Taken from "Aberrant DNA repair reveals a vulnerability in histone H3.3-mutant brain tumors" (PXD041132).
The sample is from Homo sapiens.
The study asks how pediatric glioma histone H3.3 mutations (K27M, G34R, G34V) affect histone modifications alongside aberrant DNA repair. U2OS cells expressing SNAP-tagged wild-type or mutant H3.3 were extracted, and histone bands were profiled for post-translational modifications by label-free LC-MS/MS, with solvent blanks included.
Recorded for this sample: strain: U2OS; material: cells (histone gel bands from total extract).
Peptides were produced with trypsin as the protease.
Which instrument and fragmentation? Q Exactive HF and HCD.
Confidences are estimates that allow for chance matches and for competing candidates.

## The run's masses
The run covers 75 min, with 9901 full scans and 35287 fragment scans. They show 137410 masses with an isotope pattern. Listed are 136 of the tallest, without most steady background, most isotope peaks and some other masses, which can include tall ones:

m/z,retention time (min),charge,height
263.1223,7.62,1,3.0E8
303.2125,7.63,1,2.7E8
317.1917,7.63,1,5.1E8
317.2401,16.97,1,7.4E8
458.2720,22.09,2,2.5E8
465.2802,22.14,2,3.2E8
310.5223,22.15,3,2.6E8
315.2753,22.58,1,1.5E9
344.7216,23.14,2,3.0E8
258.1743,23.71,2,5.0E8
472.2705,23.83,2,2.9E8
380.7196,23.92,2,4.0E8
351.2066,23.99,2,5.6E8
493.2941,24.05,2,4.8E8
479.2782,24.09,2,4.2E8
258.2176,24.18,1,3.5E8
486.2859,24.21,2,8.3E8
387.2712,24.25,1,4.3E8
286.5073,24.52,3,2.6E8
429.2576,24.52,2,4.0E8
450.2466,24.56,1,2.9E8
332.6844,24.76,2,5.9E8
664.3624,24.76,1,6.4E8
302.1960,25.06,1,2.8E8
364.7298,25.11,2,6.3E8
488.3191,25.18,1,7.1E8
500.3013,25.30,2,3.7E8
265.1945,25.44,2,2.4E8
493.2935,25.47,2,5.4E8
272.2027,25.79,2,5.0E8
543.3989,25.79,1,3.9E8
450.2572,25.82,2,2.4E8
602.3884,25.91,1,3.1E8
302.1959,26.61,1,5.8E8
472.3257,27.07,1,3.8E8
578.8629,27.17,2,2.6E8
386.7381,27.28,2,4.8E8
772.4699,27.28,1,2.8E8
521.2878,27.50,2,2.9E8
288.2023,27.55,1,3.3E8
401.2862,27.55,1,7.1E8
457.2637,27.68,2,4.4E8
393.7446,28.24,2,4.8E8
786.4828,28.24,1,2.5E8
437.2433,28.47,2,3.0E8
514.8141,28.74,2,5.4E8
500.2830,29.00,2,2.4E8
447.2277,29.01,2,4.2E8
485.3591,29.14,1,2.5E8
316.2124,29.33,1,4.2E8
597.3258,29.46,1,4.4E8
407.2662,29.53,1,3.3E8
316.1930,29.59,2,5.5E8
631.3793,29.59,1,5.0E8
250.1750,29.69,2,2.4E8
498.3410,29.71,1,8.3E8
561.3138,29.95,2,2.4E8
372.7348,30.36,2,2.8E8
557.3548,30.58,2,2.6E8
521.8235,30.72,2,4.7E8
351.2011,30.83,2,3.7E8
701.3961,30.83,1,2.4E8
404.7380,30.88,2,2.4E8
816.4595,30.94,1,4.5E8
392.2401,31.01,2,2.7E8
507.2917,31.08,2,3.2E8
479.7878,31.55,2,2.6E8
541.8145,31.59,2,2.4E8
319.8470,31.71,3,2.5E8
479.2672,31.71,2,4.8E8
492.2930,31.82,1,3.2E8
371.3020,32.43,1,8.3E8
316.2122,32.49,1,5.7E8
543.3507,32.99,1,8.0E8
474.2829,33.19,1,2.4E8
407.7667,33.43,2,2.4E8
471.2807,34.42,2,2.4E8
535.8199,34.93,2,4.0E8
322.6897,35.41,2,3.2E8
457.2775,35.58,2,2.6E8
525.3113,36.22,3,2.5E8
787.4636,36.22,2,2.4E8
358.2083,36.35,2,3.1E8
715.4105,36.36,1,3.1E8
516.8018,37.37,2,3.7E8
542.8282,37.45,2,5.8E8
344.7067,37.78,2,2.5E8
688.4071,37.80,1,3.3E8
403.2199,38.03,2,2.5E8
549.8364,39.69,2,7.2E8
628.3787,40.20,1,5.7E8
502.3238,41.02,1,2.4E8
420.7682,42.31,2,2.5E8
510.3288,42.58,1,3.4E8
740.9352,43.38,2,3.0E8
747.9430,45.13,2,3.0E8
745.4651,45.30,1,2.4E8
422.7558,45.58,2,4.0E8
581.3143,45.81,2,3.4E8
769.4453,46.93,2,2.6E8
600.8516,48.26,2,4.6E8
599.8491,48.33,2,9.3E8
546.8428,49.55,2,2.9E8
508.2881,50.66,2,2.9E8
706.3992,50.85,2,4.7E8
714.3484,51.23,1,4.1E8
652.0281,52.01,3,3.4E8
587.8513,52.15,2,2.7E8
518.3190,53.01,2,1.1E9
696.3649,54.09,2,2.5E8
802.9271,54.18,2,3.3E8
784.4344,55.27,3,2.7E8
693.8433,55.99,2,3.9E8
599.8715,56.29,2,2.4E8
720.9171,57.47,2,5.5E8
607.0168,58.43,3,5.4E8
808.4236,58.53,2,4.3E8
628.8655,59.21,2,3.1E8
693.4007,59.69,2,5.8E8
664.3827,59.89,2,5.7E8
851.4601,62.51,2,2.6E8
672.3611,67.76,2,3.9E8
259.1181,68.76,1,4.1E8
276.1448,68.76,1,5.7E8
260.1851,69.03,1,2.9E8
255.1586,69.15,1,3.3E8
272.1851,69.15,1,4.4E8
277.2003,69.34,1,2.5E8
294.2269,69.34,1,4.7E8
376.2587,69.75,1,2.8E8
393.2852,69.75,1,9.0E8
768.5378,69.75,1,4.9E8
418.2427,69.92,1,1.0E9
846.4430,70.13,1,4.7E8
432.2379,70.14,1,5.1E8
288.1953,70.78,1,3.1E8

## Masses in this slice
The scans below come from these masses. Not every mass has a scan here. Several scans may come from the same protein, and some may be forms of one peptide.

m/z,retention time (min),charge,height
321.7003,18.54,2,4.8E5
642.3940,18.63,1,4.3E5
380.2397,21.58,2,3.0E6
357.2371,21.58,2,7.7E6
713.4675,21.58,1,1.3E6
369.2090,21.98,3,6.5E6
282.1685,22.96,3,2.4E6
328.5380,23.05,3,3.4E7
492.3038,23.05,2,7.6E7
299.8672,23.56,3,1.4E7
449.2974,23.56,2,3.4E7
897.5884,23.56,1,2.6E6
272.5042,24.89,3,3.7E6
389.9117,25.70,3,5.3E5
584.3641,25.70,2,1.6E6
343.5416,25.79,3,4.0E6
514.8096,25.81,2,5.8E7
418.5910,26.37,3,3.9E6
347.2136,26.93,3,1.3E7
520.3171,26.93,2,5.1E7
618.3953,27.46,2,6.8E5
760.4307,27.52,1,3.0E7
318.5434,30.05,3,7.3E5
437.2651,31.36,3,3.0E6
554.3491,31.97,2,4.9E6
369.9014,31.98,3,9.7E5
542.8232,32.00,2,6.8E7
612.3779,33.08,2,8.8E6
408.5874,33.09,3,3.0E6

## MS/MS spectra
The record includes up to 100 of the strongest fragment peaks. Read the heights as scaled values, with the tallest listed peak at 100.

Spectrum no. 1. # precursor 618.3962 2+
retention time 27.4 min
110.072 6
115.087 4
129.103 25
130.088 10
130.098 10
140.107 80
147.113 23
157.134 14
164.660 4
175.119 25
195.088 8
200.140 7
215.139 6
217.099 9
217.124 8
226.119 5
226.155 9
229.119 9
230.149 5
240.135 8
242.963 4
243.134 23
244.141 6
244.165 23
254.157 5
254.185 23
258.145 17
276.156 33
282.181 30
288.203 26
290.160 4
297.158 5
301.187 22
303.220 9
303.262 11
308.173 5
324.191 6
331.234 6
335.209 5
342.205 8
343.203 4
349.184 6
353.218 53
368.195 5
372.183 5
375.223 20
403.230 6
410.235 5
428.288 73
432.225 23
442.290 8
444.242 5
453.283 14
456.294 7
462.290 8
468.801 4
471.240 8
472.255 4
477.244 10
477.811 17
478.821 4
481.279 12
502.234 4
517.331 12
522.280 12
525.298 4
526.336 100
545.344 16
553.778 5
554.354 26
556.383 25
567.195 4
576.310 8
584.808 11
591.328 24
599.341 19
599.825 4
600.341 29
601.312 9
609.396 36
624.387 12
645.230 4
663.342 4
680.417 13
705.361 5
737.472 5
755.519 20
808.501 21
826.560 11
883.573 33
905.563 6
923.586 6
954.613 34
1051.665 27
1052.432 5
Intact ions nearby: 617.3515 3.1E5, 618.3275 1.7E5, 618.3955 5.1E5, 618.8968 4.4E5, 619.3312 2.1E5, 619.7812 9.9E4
Interpreted peaks: {"147.11": "y1+", "331.23": "y2+", "428.29": "y3+", "556.38": "y4+", "755.52": "y6+", "826.56": "y7+", "883.57": "y8+", "442.29": "y8++", "954.61": "y9+", "477.81": "y9++", "1051.67": "y10+", "526.34": "y10++", "282.18": "b2+", "353.22": "b3+", "410.24": "b4+", "481.28": "b5+", "680.42": "b7+", "808.50": "b8+", "905.56": "b9+", "453.28": "b9++", "545.34": "b10++", "129.10": "y1-H2O+", "130.09": "y1-NH3+", "335.21": "b3-H2O+", "157.13": "a1+", "254.19": "a2+", "609.40": "parent-H2O++", "200.14": "internal-AK", "226.12": "internal-PAG", "226.16": "internal-KP", "297.16": "internal-PAGA", "368.20": "internal-PAGAA"}
Sequence: K[+56.0262]PAGAAKKPK[+56.0262]K - 90%

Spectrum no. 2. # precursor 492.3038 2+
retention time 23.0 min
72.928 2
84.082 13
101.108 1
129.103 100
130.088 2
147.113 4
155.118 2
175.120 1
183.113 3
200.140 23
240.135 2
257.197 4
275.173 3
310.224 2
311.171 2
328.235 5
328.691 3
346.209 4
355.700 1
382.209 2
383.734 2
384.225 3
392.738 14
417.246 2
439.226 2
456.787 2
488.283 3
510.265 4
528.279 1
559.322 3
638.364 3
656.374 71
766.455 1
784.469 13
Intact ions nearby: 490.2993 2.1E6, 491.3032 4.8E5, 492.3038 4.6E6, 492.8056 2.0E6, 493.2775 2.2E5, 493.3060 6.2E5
Interpreted peaks: {"147.11": "y1+", "275.17": "y3+", "346.21": "y4+", "417.25": "y5+", "488.28": "y6+", "559.32": "y7+", "656.37": "y8+", "328.69": "y8++", "784.47": "y9+", "392.74": "y9++", "456.79": "y10++", "200.14": "b2+", "328.24": "b3+", "766.46": "b9+", "383.73": "b9++", "129.10": "y1-H2O+", "130.09": "y1-NH3+", "384.23": "y9-NH3++", "183.11": "b2-NH3+", "310.22": "b3-H2O+", "240.14": "internal-PAA", "257.20": "internal-KK", "311.17": "internal-PAAA", "382.21": "internal-PAAAA", "84.08": "imm. K-NH3", "101.11": "imm. K"}
Sequence: AKKPAAAAGAK - 99%

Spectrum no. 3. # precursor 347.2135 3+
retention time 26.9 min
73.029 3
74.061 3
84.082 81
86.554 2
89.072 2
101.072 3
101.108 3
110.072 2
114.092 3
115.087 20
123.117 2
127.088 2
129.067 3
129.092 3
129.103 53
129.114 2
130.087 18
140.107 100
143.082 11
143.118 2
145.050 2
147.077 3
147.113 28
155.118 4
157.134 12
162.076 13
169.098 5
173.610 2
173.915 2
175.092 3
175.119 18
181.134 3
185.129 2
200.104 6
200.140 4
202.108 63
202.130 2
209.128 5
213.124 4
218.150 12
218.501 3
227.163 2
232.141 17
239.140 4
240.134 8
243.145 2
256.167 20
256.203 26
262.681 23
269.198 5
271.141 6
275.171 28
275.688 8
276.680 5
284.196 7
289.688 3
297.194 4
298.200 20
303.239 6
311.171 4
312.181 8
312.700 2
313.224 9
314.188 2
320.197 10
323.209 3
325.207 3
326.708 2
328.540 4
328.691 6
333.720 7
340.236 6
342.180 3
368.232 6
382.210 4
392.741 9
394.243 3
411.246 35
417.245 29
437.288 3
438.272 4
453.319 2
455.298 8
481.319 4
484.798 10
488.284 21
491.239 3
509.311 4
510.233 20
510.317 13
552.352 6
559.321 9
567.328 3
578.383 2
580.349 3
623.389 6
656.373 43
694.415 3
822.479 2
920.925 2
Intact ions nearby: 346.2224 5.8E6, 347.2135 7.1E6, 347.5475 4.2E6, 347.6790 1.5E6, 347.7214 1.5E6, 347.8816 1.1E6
Compared with scan 2, this peptide measures about 56.03 Da heavier. Shared peaks include scan 2's y1+, y3+, y5+, y6+, y7+, y8+, y8++ and y9++. Shifted by that mass, divided by the ion's charge: scan 2's b2+ to 256.17, b9+ to 822.48, y10++ to 484.80.
Interpreted peaks: {"147.11": "y1+", "74.06": "y1++", "218.15": "y2+", "275.17": "y3+", "173.61": "y4++", "417.25": "y5+", "209.13": "y5++", "488.28": "y6+", "559.32": "y7+", "656.37": "y8+", "328.69": "y8++", "392.74": "y9++", "484.80": "y10++", "256.17": "b2+", "481.32": "b4+", "552.35": "b5+", "276.68": "b5++", "623.39": "b6+", "694.42": "b7+", "822.48": "b9+", "129.10": "y1-H2O+", "130.09": "y1-NH3+", "200.14": "y2-H2O+", "239.14": "b2-NH3+", "453.32": "a4+", "200.10": "internal-AAG", "240.13": "internal-PAA", "271.14": "internal-AAAG", "297.19": "internal-KPA", "311.17": "internal-PAAA", "368.23": "internal-KPAA", "382.21": "internal-PAAAA", "84.08": "imm. K-NH3", "101.11": "imm. K"}
Sequence: AK[+56.0262]KPAAAAGAK - 90%

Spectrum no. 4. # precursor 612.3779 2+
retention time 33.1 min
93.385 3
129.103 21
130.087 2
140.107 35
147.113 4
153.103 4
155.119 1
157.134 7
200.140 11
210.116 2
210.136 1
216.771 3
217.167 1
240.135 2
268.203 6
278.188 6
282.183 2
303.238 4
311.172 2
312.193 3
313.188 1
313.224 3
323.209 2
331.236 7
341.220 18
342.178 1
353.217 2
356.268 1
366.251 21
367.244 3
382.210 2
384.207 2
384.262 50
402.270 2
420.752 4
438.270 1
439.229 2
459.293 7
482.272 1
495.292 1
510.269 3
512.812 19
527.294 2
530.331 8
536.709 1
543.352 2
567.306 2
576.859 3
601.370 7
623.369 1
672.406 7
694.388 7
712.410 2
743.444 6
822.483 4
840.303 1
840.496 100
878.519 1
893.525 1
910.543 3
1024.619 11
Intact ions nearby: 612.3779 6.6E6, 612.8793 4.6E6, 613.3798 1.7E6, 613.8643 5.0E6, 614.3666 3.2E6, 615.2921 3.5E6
Compared with scan 3, this peptide measures about 184.12 Da heavier. Recurring here: that scan's b9+ and y1+. Shifted by that mass: that scan's y2+ to 402.27 (y3+ here), y3+ to 459.29 (y4+ here), y5+ to 601.37 (y6+ here), y6+ to 672.41 (y7+ here), y7+ to 743.44 (y8+ here).
Interpreted peaks: {"147.11": "y1+", "331.24": "y2+", "402.27": "y3+", "459.29": "y4+", "530.33": "y5+", "601.37": "y6+", "672.41": "y7+", "743.44": "y8+", "840.50": "y9+", "420.75": "y9++", "1024.62": "y10+", "512.81": "y10++", "576.86": "y11++", "200.14": "b2+", "384.26": "b3+", "822.48": "b9+", "893.53": "b10+", "129.10": "y1-H2O+", "130.09": "y1-NH3+", "313.22": "y2-H2O+", "366.25": "b3-H2O+", "356.27": "a3+", "240.14": "internal-PAA", "282.18": "internal-K[+56.0262]P", "311.17": "internal-PAAA", "313.19": "internal-GAK[+56.0262]", "353.22": "internal-K[+56.0262]PA", "382.21": "internal-PAAAA", "439.23": "internal-PAAAAG"}
Sequence: AKK[+56.0262]PAAAAGAK[+56.0262]K - 90%

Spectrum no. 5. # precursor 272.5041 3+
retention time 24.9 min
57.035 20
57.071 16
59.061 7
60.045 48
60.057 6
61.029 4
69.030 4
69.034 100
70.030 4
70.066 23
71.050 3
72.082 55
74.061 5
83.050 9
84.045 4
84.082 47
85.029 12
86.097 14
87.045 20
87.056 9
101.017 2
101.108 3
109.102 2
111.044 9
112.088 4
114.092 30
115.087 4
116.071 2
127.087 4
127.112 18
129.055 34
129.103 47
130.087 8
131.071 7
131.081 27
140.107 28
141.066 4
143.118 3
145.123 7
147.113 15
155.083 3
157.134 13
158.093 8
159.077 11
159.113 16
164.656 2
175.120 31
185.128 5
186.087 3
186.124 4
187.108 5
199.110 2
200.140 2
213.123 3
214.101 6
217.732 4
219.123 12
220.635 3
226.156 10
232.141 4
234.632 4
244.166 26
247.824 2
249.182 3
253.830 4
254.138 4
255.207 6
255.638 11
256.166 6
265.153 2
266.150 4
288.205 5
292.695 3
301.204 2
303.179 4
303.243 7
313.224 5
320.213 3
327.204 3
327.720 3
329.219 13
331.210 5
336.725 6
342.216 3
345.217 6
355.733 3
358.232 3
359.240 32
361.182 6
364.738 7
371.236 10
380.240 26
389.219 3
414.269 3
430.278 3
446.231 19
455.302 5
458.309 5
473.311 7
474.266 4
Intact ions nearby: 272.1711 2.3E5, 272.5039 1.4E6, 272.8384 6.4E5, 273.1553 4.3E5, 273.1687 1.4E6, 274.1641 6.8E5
Interpreted peaks: {"147.11": "y1+", "74.06": "y1++", "244.17": "y2+", "345.22": "y3+", "473.31": "y4+", "329.22": "y5++", "364.74": "y6++", "159.08": "b2+", "129.10": "y1-H2O+", "130.09": "y1-NH3+", "226.16": "y2-H2O+", "327.20": "y3-H2O+", "455.30": "y4-H2O+", "320.21": "y5-H2O++", "355.73": "y6-H2O++", "141.07": "b2-H2O+", "60.05": "a1+", "131.08": "a2+", "70.07": "imm. P", "84.08": "imm. K-NH3", "101.11": "imm. K"}
Sequence: SAK[+56.0262]KTPK - 75%

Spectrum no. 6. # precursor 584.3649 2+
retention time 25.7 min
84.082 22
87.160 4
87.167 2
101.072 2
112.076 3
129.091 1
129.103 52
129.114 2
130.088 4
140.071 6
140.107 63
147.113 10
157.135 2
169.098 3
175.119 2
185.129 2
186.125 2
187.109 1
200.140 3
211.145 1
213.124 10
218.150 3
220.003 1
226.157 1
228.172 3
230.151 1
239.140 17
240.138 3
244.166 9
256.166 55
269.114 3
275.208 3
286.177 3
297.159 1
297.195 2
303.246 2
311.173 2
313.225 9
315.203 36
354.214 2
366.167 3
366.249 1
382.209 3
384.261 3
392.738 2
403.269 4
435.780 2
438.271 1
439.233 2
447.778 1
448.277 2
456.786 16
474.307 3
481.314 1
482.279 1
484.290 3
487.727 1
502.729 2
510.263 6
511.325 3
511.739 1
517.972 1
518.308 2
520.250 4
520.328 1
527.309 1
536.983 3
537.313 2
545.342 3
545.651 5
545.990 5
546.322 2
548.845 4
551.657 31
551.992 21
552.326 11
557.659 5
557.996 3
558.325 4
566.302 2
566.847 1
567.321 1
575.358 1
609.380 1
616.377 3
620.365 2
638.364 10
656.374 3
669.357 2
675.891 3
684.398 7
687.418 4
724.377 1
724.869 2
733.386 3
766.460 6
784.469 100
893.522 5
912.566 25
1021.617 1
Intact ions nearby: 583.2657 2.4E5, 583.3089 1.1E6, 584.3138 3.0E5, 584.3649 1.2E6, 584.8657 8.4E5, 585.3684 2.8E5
Against scan 4, the neutral mass is about 56.03 Da lighter. Shared peaks include scan 4's b3+, b10+ and y1+. Moved by the same mass: that scan's y2+ to 275.21, y4+ to 403.27, y5+ to 474.31, y6+ to 545.34, y7+ to 616.38.
Interpreted peaks: {"147.11": "y1+", "275.21": "y2+", "403.27": "y4+", "474.31": "y5+", "545.34": "y6+", "616.38": "y7+", "687.42": "y8+", "784.47": "y9+", "392.74": "y9++", "912.57": "y10+", "456.79": "y10++", "548.85": "y11++", "256.17": "b2+", "384.26": "b3+", "481.31": "b4+", "893.52": "b10+", "1021.62": "b11+", "129.10": "y1-H2O+", "130.09": "y1-NH3+", "448.28": "y10-NH3++", "239.14": "b2-NH3+", "366.25": "b3-H2O+", "228.17": "a2+", "575.36": "parent-H2O++", "297.20": "internal-KPA", "311.17": "internal-PAAA", "382.21": "internal-PAAAA", "439.23": "internal-PAAAAG", "84.08": "imm. K-NH3"}
Sequence: AK[+56.0262]KPAAAAGAKK - 90%

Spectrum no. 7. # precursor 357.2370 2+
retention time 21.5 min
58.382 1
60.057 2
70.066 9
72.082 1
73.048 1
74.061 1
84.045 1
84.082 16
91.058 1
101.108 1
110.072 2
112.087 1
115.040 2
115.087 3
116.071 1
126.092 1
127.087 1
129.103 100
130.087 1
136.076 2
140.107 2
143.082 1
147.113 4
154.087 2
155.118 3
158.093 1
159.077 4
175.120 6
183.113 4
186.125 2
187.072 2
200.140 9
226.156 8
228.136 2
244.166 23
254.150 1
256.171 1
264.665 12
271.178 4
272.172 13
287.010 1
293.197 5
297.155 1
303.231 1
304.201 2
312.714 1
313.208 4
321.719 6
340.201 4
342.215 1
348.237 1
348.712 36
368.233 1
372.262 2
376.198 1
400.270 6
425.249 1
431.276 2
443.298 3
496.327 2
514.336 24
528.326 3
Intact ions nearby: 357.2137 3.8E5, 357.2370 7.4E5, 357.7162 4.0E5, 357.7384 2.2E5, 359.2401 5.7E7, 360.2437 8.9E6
Interpreted peaks: {"147.11": "y1+", "244.17": "y2+", "372.26": "y3+", "443.30": "y4+", "514.34": "y5+", "321.72": "y6++", "200.14": "b2+", "271.18": "b3+", "342.22": "b4+", "129.10": "y1-H2O+", "130.09": "y1-NH3+", "226.16": "y2-H2O+", "313.21": "y6-NH3++", "183.11": "b2-NH3+", "254.15": "b3-NH3+", "348.24": "parent-H2O++", "368.23": "internal-AAKP", "70.07": "imm. P", "84.08": "imm. K-NH3", "101.11": "imm. K"}
Sequence: AKAAKPK - 95%

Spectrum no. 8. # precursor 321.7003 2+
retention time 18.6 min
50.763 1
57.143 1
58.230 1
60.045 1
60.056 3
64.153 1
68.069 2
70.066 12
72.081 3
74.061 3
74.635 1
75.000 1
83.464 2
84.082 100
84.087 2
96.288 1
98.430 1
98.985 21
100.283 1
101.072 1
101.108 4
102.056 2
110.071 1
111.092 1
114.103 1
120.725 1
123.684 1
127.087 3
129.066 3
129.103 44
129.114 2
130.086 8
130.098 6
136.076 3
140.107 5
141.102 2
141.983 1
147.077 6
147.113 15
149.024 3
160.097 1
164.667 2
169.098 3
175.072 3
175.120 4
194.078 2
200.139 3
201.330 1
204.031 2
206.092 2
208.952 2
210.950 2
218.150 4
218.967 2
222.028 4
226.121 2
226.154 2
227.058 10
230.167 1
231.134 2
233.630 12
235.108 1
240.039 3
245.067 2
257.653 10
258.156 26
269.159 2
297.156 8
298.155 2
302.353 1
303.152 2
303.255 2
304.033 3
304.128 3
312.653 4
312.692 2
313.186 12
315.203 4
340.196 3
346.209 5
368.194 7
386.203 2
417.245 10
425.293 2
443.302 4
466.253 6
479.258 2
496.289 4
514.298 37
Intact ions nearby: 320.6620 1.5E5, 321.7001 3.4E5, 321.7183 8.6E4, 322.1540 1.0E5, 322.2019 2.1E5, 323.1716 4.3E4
Interpreted peaks: {"147.11": "y1+", "218.15": "y2+", "346.21": "y4+", "417.25": "y5+", "514.30": "y6+", "257.65": "y6++", "226.15": "b2+", "496.29": "b6+", "129.10": "y1-H2O+", "130.09": "y1-NH3+", "200.14": "y2-H2O+", "169.10": "b4-NH3++", "479.26": "b6-NH3+", "101.11": "a1+", "312.69": "parent-H2O++", "313.19": "parent-NH3++", "226.12": "internal-PAG", "297.16": "internal-PAGA", "368.19": "internal-PAGAA", "70.07": "imm. P", "84.08": "imm. K-NH3"}
Sequence: KPAGAAK - 90%

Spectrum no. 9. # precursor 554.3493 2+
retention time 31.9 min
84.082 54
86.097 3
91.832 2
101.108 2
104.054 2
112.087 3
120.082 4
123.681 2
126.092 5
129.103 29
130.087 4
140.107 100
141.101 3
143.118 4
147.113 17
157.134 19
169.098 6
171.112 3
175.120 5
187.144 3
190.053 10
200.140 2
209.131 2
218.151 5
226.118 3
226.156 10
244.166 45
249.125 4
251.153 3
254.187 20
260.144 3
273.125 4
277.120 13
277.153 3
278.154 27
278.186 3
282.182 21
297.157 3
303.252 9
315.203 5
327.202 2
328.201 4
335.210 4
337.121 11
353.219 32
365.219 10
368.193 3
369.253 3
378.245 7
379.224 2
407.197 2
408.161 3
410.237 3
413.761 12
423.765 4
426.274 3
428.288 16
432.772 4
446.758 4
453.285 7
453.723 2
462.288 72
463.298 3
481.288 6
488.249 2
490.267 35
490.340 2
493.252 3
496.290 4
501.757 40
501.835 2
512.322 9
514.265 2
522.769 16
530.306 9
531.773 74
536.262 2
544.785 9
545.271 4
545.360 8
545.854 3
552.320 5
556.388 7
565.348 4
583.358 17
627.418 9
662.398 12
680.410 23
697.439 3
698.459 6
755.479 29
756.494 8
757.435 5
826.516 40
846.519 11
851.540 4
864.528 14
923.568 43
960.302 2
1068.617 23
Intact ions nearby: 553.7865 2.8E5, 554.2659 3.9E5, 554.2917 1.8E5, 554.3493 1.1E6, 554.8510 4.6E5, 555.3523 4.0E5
Against scan 1, this peptide measures about 128.09 Da lighter. Recurring here: that scan's b2+, b3+, b4+, b7+ and y1+. Moved by the same mass, divided by the ion's charge: that scan's y4+ to 428.29 (y3+ here), y6+ to 627.42 (y5+ here), y7+ to 698.46 (y6+ here), y8+ to 755.48 (y7+ here), y8++ to 378.25 (y7++ here).
Interpreted peaks: {"147.11": "y1+", "244.17": "y2+", "428.29": "y3+", "556.39": "y4+", "627.42": "y5+", "698.46": "y6+", "755.48": "y7+", "378.25": "y7++", "826.52": "y8+", "413.76": "y8++", "923.57": "y9+", "462.29": "y9++", "282.18": "b2+", "353.22": "b3+", "410.24": "b4+", "552.32": "b6+", "680.41": "b7+", "864.53": "b8+", "432.77": "b8++", "129.10": "y1-H2O+", "130.09": "y1-NH3+", "226.16": "y2-H2O+", "335.21": "b3-H2O+", "662.40": "b7-H2O+", "846.52": "b8-H2O+", "423.77": "b8-H2O++", "157.13": "a1+", "254.19": "a2+", "141.10": "internal-PA-CO", "169.10": "internal-PA", "200.14": "internal-AK", "226.12": "internal-PAG", "297.16": "internal-PAGA", "328.20": "internal-GAAK", "368.19": "internal-PAGAA", "496.29": "internal-PAGAAK", "84.08": "imm. K-NH3", "101.11": "imm. K"}
Sequence: K[+56.0262]PAGAAKK[+56.0262]PK - 85%

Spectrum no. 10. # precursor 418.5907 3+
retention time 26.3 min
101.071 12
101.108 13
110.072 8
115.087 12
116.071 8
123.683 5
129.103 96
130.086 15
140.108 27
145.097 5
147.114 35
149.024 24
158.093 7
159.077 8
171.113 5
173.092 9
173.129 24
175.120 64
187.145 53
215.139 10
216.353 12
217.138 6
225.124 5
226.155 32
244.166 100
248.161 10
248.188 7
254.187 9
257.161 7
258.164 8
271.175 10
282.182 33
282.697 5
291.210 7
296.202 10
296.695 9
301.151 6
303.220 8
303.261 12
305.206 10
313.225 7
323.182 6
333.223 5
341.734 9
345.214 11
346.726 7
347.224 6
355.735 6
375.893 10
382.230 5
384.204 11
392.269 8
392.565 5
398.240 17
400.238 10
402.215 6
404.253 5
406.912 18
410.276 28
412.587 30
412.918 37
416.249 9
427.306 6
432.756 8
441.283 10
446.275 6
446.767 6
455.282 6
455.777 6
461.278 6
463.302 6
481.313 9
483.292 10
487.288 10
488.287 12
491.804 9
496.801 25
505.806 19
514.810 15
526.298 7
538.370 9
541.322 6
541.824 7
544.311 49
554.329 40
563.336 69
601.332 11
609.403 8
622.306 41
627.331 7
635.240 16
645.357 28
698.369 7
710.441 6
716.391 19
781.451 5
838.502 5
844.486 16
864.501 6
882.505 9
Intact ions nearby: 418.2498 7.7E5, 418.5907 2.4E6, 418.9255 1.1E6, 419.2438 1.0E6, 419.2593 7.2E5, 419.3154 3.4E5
Interpreted peaks: {"147.11": "y1+", "244.17": "y2+", "345.21": "y3+", "416.25": "y4+", "487.29": "y5+", "544.31": "y6+", "645.36": "y7+", "323.18": "y7++", "716.39": "y8+", "844.49": "y9+", "514.81": "y10++", "563.34": "y11++", "375.89": "y11+++", "226.16": "b2+", "410.28": "b3+", "538.37": "b4+", "609.40": "b5+", "305.21": "b5++", "355.74": "b6++", "838.50": "b8+", "455.28": "b9++", "505.81": "b10++", "554.33": "b11++", "129.10": "y1-H2O+", "130.09": "y1-NH3+", "398.24": "y4-H2O+", "526.30": "y6-H2O+", "392.27": "b3-H2O+", "296.20": "b5-H2O++", "296.70": "b5-NH3++", "346.73": "b6-H2O++", "347.22": "b6-NH3++", "446.28": "b9-H2O++", "446.77": "b9-NH3++", "496.80": "b10-H2O++", "101.11": "a1+", "412.59": "parent-H2O+++", "412.92": "parent-NH3+++", "145.10": "internal-AT-CO", "159.08": "internal-TG", "173.09": "internal-AT", "254.19": "internal-PK[+56.0262]-CO", "282.18": "internal-PK[+56.0262]", "301.15": "internal-ATGA", "313.23": "internal-K[+56.0262]K", "481.31": "internal-PK[+56.0262]KA"}
Sequence: KPK[+56.0262]KATGAATPK - 55%; K[+56.0262]PKKATGAATPK - 30%

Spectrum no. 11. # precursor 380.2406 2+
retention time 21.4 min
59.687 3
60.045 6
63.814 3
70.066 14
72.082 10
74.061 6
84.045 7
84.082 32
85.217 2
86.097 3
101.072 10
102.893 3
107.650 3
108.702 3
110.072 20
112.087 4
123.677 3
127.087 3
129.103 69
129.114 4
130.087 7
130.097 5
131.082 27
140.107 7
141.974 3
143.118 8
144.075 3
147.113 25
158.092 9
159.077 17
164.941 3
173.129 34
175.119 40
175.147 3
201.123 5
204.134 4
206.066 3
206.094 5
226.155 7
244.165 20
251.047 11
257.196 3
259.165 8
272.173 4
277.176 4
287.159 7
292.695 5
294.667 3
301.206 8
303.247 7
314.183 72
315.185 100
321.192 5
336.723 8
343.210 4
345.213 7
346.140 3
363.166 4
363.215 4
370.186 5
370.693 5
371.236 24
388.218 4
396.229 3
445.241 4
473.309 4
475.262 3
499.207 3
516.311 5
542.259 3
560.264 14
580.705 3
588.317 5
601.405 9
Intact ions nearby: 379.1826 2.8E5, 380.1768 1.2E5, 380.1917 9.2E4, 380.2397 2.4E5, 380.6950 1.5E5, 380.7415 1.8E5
Interpreted peaks: {"147.11": "y1+", "244.17": "y2+", "345.21": "y3+", "473.31": "y4+", "601.41": "y5+", "301.21": "y5++", "336.72": "y6++", "159.08": "b2+", "516.31": "b5+", "129.10": "y1-H2O+", "130.09": "y1-NH3+", "226.16": "y2-H2O+", "292.70": "y5-NH3++", "60.05": "a1+", "131.08": "a2+", "371.24": "parent-H2O++", "70.07": "imm. P", "74.06": "imm. T", "84.08": "imm. K-NH3"}
Sequence: SAKKTPK - 99%

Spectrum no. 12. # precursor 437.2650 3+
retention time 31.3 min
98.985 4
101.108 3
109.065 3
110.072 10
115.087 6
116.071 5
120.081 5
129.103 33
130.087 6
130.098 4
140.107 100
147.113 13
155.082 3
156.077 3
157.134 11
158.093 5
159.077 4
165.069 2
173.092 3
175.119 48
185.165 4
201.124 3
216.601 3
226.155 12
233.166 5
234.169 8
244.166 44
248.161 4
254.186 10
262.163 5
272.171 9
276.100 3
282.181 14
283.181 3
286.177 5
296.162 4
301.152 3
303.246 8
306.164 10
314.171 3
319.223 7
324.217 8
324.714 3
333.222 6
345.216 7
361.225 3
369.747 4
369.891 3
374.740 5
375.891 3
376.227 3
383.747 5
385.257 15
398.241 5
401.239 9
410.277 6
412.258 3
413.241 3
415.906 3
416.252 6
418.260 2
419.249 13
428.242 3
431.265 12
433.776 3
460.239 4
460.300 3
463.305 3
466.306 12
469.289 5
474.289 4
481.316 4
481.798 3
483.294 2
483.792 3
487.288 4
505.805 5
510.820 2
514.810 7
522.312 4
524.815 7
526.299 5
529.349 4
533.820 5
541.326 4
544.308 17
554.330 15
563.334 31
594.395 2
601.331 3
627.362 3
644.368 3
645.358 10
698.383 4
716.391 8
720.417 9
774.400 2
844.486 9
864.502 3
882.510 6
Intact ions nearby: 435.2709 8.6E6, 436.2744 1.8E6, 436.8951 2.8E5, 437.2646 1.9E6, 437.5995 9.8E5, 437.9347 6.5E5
Interpreted peaks: {"147.11": "y1+", "244.17": "y2+", "345.22": "y3+", "416.25": "y4+", "487.29": "y5+", "544.31": "y6+", "645.36": "y7+", "716.39": "y8+", "844.49": "y9+", "514.81": "y10++", "563.33": "y11++", "375.89": "y11+++", "282.18": "b2+", "466.31": "b3+", "594.40": "b4+", "333.22": "b5++", "383.75": "b6++", "412.26": "b7++", "483.29": "b9++", "533.82": "b10++", "129.10": "y1-H2O+", "130.09": "y1-NH3+", "226.16": "y2-H2O+", "398.24": "y4-H2O+", "526.30": "y6-H2O+", "314.17": "y7-H2O++", "698.38": "y8-H2O+", "505.81": "y10-H2O++", "554.33": "y11-H2O++", "324.22": "b5-H2O++", "374.74": "b6-H2O++", "474.29": "b9-H2O++", "524.82": "b10-H2O++", "157.13": "a1+", "254.19": "a2+", "431.27": "parent-H2O+++", "301.15": "internal-ATGA", "410.28": "internal-PK[+56.0262]K", "481.32": "internal-PK[+56.0262]KA", "101.11": "imm. K", "376.23": "y11+++ M+1", "483.79": "b9++ M+1"}
Sequence: K[+56.0262]PK[+56.0262]KATGAATPK - 65%; K[+56.0262]PKK[+56.0262]ATGAATPK - 20%

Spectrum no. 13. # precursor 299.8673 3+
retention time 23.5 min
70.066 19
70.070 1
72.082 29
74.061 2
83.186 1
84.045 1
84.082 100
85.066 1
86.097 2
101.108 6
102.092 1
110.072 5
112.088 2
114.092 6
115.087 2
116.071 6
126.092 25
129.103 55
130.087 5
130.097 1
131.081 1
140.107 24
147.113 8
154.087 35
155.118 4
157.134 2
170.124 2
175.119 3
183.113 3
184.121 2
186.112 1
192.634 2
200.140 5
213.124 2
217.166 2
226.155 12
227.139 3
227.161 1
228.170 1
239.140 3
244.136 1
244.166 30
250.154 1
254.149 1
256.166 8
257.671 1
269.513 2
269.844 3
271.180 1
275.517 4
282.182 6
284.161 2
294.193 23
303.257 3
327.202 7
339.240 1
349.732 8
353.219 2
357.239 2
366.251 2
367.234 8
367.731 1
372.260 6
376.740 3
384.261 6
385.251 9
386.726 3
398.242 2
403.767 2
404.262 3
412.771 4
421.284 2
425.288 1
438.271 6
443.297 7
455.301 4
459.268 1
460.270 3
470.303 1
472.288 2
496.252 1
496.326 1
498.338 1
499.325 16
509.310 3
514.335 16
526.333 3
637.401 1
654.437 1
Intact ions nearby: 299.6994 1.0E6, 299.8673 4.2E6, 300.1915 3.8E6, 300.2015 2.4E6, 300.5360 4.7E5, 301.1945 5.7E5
Against scan 7, this peptide measures about 184.12 Da heavier. Shared peaks include that scan's y1+, y2+, y3+, y4+ and y5+. Moved by the same mass: that scan's b2+ to 384.26 (b3+ here), b3+ to 455.30 (b4+ here), b4+ to 526.33 (b5+ here).
Interpreted peaks: {"147.11": "y1+", "74.06": "y1++", "244.17": "y2+", "372.26": "y3+", "443.30": "y4+", "514.34": "y5+", "257.67": "y5++", "349.73": "y6++", "385.25": "y7++", "200.14": "b2+", "384.26": "b3+", "192.63": "b3++", "455.30": "b4+", "526.33": "b5+", "654.44": "b6+", "129.10": "y1-H2O+", "130.09": "y1-NH3+", "226.16": "y2-H2O+", "227.14": "y2-NH3+", "425.29": "y4-H2O+", "376.74": "y7-NH3++", "183.11": "b2-NH3+", "366.25": "b3-H2O+", "367.23": "b3-NH3+", "184.12": "b3-NH3++", "438.27": "b4-NH3+", "509.31": "b5-NH3+", "637.40": "b6-NH3+", "367.73": "b7-NH3++", "101.11": "a1+", "498.34": "a5+", "294.19": "parent-NH3+++", "327.20": "internal-AK[+56.0262]A", "398.24": "internal-AK[+56.0262]AA", "70.07": "imm. P", "84.08": "imm. K-NH3"}
Sequence: KAK[+56.0262]AAKPK - 90%

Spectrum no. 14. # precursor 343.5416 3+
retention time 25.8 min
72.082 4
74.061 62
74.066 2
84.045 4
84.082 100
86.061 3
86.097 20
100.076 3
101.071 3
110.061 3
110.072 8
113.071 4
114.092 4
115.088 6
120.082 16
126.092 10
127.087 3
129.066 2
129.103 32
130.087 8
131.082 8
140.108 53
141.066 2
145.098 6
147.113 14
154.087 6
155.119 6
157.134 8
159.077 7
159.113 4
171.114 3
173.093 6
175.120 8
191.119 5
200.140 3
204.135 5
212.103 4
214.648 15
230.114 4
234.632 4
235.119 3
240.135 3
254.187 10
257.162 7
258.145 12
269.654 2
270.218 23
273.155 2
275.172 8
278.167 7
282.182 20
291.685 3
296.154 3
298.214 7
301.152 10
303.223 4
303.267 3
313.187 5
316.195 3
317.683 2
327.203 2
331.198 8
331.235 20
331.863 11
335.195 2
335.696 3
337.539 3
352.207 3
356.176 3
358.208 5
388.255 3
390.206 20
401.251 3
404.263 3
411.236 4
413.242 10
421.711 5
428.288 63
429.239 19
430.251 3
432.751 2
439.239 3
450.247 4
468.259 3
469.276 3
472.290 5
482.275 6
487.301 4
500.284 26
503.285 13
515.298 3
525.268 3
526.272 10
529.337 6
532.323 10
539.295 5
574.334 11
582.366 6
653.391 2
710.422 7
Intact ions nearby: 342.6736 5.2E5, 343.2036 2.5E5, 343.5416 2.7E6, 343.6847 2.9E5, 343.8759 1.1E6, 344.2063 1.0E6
Interpreted peaks: {"147.11": "y1+", "74.06": "y1++", "331.24": "y2+", "428.29": "y3+", "214.65": "y3++", "529.34": "y4+", "200.14": "b2+", "358.21": "b4+", "500.28": "b6+", "129.10": "y1-H2O+", "130.09": "y1-NH3+", "582.37": "y5-H2O+", "291.69": "y5-H2O++", "327.20": "y6-H2O++", "710.42": "y7-H2O+", "411.24": "b5-H2O+", "482.28": "b6-H2O+", "432.75": "b9-H2O++", "472.29": "a6+", "337.54": "parent-H2O+++", "212.10": "internal-ATG-H2O", "230.11": "internal-ATG", "301.15": "internal-ATGA", "84.08": "imm. K-NH3"}
Sequence: KATGAATPK[+56.0262]K - 90%

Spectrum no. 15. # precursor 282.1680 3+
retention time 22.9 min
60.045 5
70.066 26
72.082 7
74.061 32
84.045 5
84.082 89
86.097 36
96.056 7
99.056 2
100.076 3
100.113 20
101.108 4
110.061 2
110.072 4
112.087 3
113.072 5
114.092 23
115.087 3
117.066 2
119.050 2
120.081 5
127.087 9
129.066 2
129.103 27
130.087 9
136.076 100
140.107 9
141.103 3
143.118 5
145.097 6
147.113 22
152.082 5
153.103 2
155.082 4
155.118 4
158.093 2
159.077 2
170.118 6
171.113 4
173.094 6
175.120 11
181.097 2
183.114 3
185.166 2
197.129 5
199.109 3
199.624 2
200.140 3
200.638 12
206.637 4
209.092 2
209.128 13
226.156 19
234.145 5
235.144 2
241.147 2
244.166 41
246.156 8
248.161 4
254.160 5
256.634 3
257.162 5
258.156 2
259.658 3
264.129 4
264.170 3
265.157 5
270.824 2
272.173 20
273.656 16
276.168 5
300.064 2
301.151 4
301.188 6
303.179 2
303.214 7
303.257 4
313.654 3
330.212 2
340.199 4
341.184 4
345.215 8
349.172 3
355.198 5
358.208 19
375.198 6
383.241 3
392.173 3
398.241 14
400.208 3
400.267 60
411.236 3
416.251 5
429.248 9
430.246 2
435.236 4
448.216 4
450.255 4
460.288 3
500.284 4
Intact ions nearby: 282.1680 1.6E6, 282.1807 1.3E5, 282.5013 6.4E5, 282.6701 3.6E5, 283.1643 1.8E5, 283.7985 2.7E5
Compared with scan 14, the neutral mass is about 184.12 Da lighter. Shared peaks include that scan's b2+, b4+, b6+, y1+ and y1++. Moved by the same mass: scan 14's y3+ to 244.17 (y2+ here), y4+ to 345.22 (y3+ here).
Interpreted peaks: {"147.11": "y1+", "74.06": "y1++", "244.17": "y2+", "345.22": "y3+", "416.25": "y4+", "200.14": "b2+", "301.19": "b3+", "358.21": "b4+", "429.25": "b5+", "500.28": "b6+", "129.10": "y1-H2O+", "130.09": "y1-NH3+", "226.16": "y2-H2O+", "398.24": "y4-H2O+", "199.62": "y4-H2O++", "235.14": "y5-H2O++", "183.11": "b2-NH3+", "340.20": "b4-H2O+", "341.18": "b4-NH3+", "411.24": "b5-H2O+", "101.11": "a1+", "330.21": "a4+", "276.17": "parent-H2O+++", "301.15": "internal-ATGA", "70.07": "imm. P", "84.08": "imm. K-NH3"}
Sequence: KATGAATPK - 99%

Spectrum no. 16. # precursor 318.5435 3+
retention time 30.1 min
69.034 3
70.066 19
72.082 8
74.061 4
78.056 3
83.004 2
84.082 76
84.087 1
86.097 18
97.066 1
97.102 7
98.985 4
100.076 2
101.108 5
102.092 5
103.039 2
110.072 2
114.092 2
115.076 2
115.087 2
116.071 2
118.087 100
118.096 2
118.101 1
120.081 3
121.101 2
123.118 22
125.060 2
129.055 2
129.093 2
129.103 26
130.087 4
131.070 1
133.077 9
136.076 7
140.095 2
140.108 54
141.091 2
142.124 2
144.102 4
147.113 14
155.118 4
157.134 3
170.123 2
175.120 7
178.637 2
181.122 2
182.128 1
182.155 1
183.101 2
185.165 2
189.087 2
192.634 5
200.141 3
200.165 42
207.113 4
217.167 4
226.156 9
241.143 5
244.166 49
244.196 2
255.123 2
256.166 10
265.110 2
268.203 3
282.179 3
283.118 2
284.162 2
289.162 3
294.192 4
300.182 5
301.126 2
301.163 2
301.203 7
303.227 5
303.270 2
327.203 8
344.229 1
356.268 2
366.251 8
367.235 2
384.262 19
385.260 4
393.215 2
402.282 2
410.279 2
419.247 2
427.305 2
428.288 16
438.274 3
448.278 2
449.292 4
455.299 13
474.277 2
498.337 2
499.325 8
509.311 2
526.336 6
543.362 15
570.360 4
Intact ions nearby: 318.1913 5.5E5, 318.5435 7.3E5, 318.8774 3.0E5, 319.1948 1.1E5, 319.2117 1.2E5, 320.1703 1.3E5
Against scan 13, this peptide measures about 56.03 Da heavier. Shared peaks include that scan's b2+, b3+, b3++, b4+, b5+, y1+, y1++ and y2+. Moved by the same mass: scan 13's y3+ to 428.29, y4+ to 499.33, y5+ to 570.36.
Interpreted peaks: {"147.11": "y1+", "74.06": "y1++", "244.17": "y2+", "428.29": "y3+", "499.33": "y4+", "570.36": "y5+", "200.14": "b2+", "384.26": "b3+", "192.63": "b3++", "455.30": "b4+", "526.34": "b5+", "129.10": "y1-H2O+", "130.09": "y1-NH3+", "226.16": "y2-H2O+", "410.28": "y3-H2O+", "182.13": "b2-H2O+", "366.25": "b3-H2O+", "367.24": "b3-NH3+", "438.27": "b4-NH3+", "509.31": "b5-NH3+", "101.11": "a1+", "356.27": "a3+", "427.31": "a4+", "327.20": "internal-AK[+56.0262]A", "70.07": "imm. P", "84.08": "imm. K-NH3"}
Sequence: KAK[+56.0262]AAK[+56.0262]PK - 65%; K[+56.0262]AKAAK[+56.0262]PK - 25%

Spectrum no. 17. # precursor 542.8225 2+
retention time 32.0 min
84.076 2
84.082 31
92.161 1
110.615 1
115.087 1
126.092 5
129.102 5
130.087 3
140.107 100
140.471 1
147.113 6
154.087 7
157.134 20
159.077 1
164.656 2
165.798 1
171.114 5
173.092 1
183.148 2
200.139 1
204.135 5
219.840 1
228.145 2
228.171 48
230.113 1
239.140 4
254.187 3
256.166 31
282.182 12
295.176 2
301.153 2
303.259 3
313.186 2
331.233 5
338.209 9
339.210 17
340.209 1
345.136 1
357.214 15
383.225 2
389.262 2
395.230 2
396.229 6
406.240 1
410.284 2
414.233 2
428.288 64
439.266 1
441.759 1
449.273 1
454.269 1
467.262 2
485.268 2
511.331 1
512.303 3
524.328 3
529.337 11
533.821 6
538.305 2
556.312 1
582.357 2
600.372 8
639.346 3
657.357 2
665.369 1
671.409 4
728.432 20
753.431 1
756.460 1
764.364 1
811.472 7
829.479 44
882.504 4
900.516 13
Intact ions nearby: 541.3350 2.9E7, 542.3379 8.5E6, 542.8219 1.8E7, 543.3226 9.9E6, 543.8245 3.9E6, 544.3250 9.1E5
Compared with scan 14, the neutral mass is about 56.03 Da heavier. The peaks in common include that scan's y1+, y2+, y3+ and y4+. Shifted by that mass: scan 14's b2+ to 256.17, b4+ to 414.23, b6+ to 556.31.
Interpreted peaks: {"147.11": "y1+", "331.23": "y2+", "428.29": "y3+", "529.34": "y4+", "600.37": "y5+", "671.41": "y6+", "728.43": "y7+", "829.48": "y8+", "900.52": "y9+", "256.17": "b2+", "357.21": "b3+", "414.23": "b4+", "485.27": "b5+", "556.31": "b6+", "657.36": "b7+", "129.10": "y1-H2O+", "130.09": "y1-NH3+", "582.36": "y5-H2O+", "811.47": "y8-H2O+", "406.24": "y8-H2O++", "882.50": "y9-H2O+", "441.76": "y9-H2O++", "239.14": "b2-NH3+", "467.26": "b5-H2O+", "538.31": "b6-H2O+", "639.35": "b7-H2O+", "157.13": "a1+", "228.17": "a2+", "533.82": "parent-H2O++", "159.08": "internal-TG", "173.09": "internal-AT", "230.11": "internal-ATG", "254.19": "internal-PK[+56.0262]-CO", "282.18": "internal-PK[+56.0262]", "301.15": "internal-ATGA", "454.27": "internal-ATPK[+56.0262]", "84.08": "imm. K-NH3"}
Sequence: K[+56.0262]ATGAATPK[+56.0262]K - 85%; [+56.0262]-KATGAATPK[+56.0262]K - 5%

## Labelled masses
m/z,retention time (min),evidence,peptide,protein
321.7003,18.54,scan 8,KPAGAAK,H1-4 (or a close relative)
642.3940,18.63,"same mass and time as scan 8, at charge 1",KPAGAAK,H1-4 (or a close relative)
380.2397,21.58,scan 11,SAKKTPK,H1-4 (or a close relative)
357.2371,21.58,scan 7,AKAAKPK,H1-4
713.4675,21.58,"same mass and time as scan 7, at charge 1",AKAAKPK,H1-4
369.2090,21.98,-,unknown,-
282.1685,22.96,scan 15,KATGAATPK,H1-4
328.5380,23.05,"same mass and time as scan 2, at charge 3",AKKPAAAAGAK,H1-4
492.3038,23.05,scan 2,AKKPAAAAGAK,H1-4
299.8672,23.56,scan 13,KAK[+56.0262]AAKPK,H1-4
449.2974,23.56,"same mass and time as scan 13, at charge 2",KAK[+56.0262]AAKPK,H1-4
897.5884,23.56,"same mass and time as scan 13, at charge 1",KAK[+56.0262]AAKPK,H1-4
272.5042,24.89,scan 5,SAK[+56.0262]KTPK (uncertain),"H1-4 (or a close relative), if the peptide is right"
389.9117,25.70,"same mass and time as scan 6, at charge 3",AK[+56.0262]KPAAAAGAKK,H1-4
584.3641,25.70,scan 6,AK[+56.0262]KPAAAAGAKK,H1-4
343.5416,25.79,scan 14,KATGAATPK[+56.0262]K,H1-4
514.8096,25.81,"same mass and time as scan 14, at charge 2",KATGAATPK[+56.0262]K,H1-4
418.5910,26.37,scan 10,KPK[+56.0262]KATGAATPK (site uncertain),H1-4
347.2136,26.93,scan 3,AK[+56.0262]KPAAAAGAK,H1-4
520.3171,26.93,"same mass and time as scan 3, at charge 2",AK[+56.0262]KPAAAAGAK,H1-4
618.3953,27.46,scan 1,K[+56.0262]PAGAAKKPK[+56.0262]K,H1-4 (or a close relative)
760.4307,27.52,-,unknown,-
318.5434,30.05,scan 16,KAK[+56.0262]AAK[+56.0262]PK (site uncertain),H1-4
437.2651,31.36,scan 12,K[+56.0262]PK[+56.0262]KATGAATPK (site uncertain),H1-4
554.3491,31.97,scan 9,K[+56.0262]PAGAAKK[+56.0262]PK,H1-4 (or a close relative)
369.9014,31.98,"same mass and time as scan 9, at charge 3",K[+56.0262]PAGAAKK[+56.0262]PK,H1-4 (or a close relative)
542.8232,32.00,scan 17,K[+56.0262]ATGAATPK[+56.0262]K (site uncertain),H1-4
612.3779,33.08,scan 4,AKK[+56.0262]PAAAAGAK[+56.0262]K,H1-4
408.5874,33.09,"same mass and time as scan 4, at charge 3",AKK[+56.0262]PAAAAGAK[+56.0262]K,H1-4

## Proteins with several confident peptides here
- Scans 1, 2, 3, 4, 6, 7, 8, 9, 10, 11, 12, 13, 14, 15, 16 and 17: 11 peptides of Histone H1.4 (H1-4, P10412). These scans cover residues 130-156, 158-169 and 175-182 of its 219 residues. 4 of the peptides could also come from a close relative. Scan 5 may belong here too.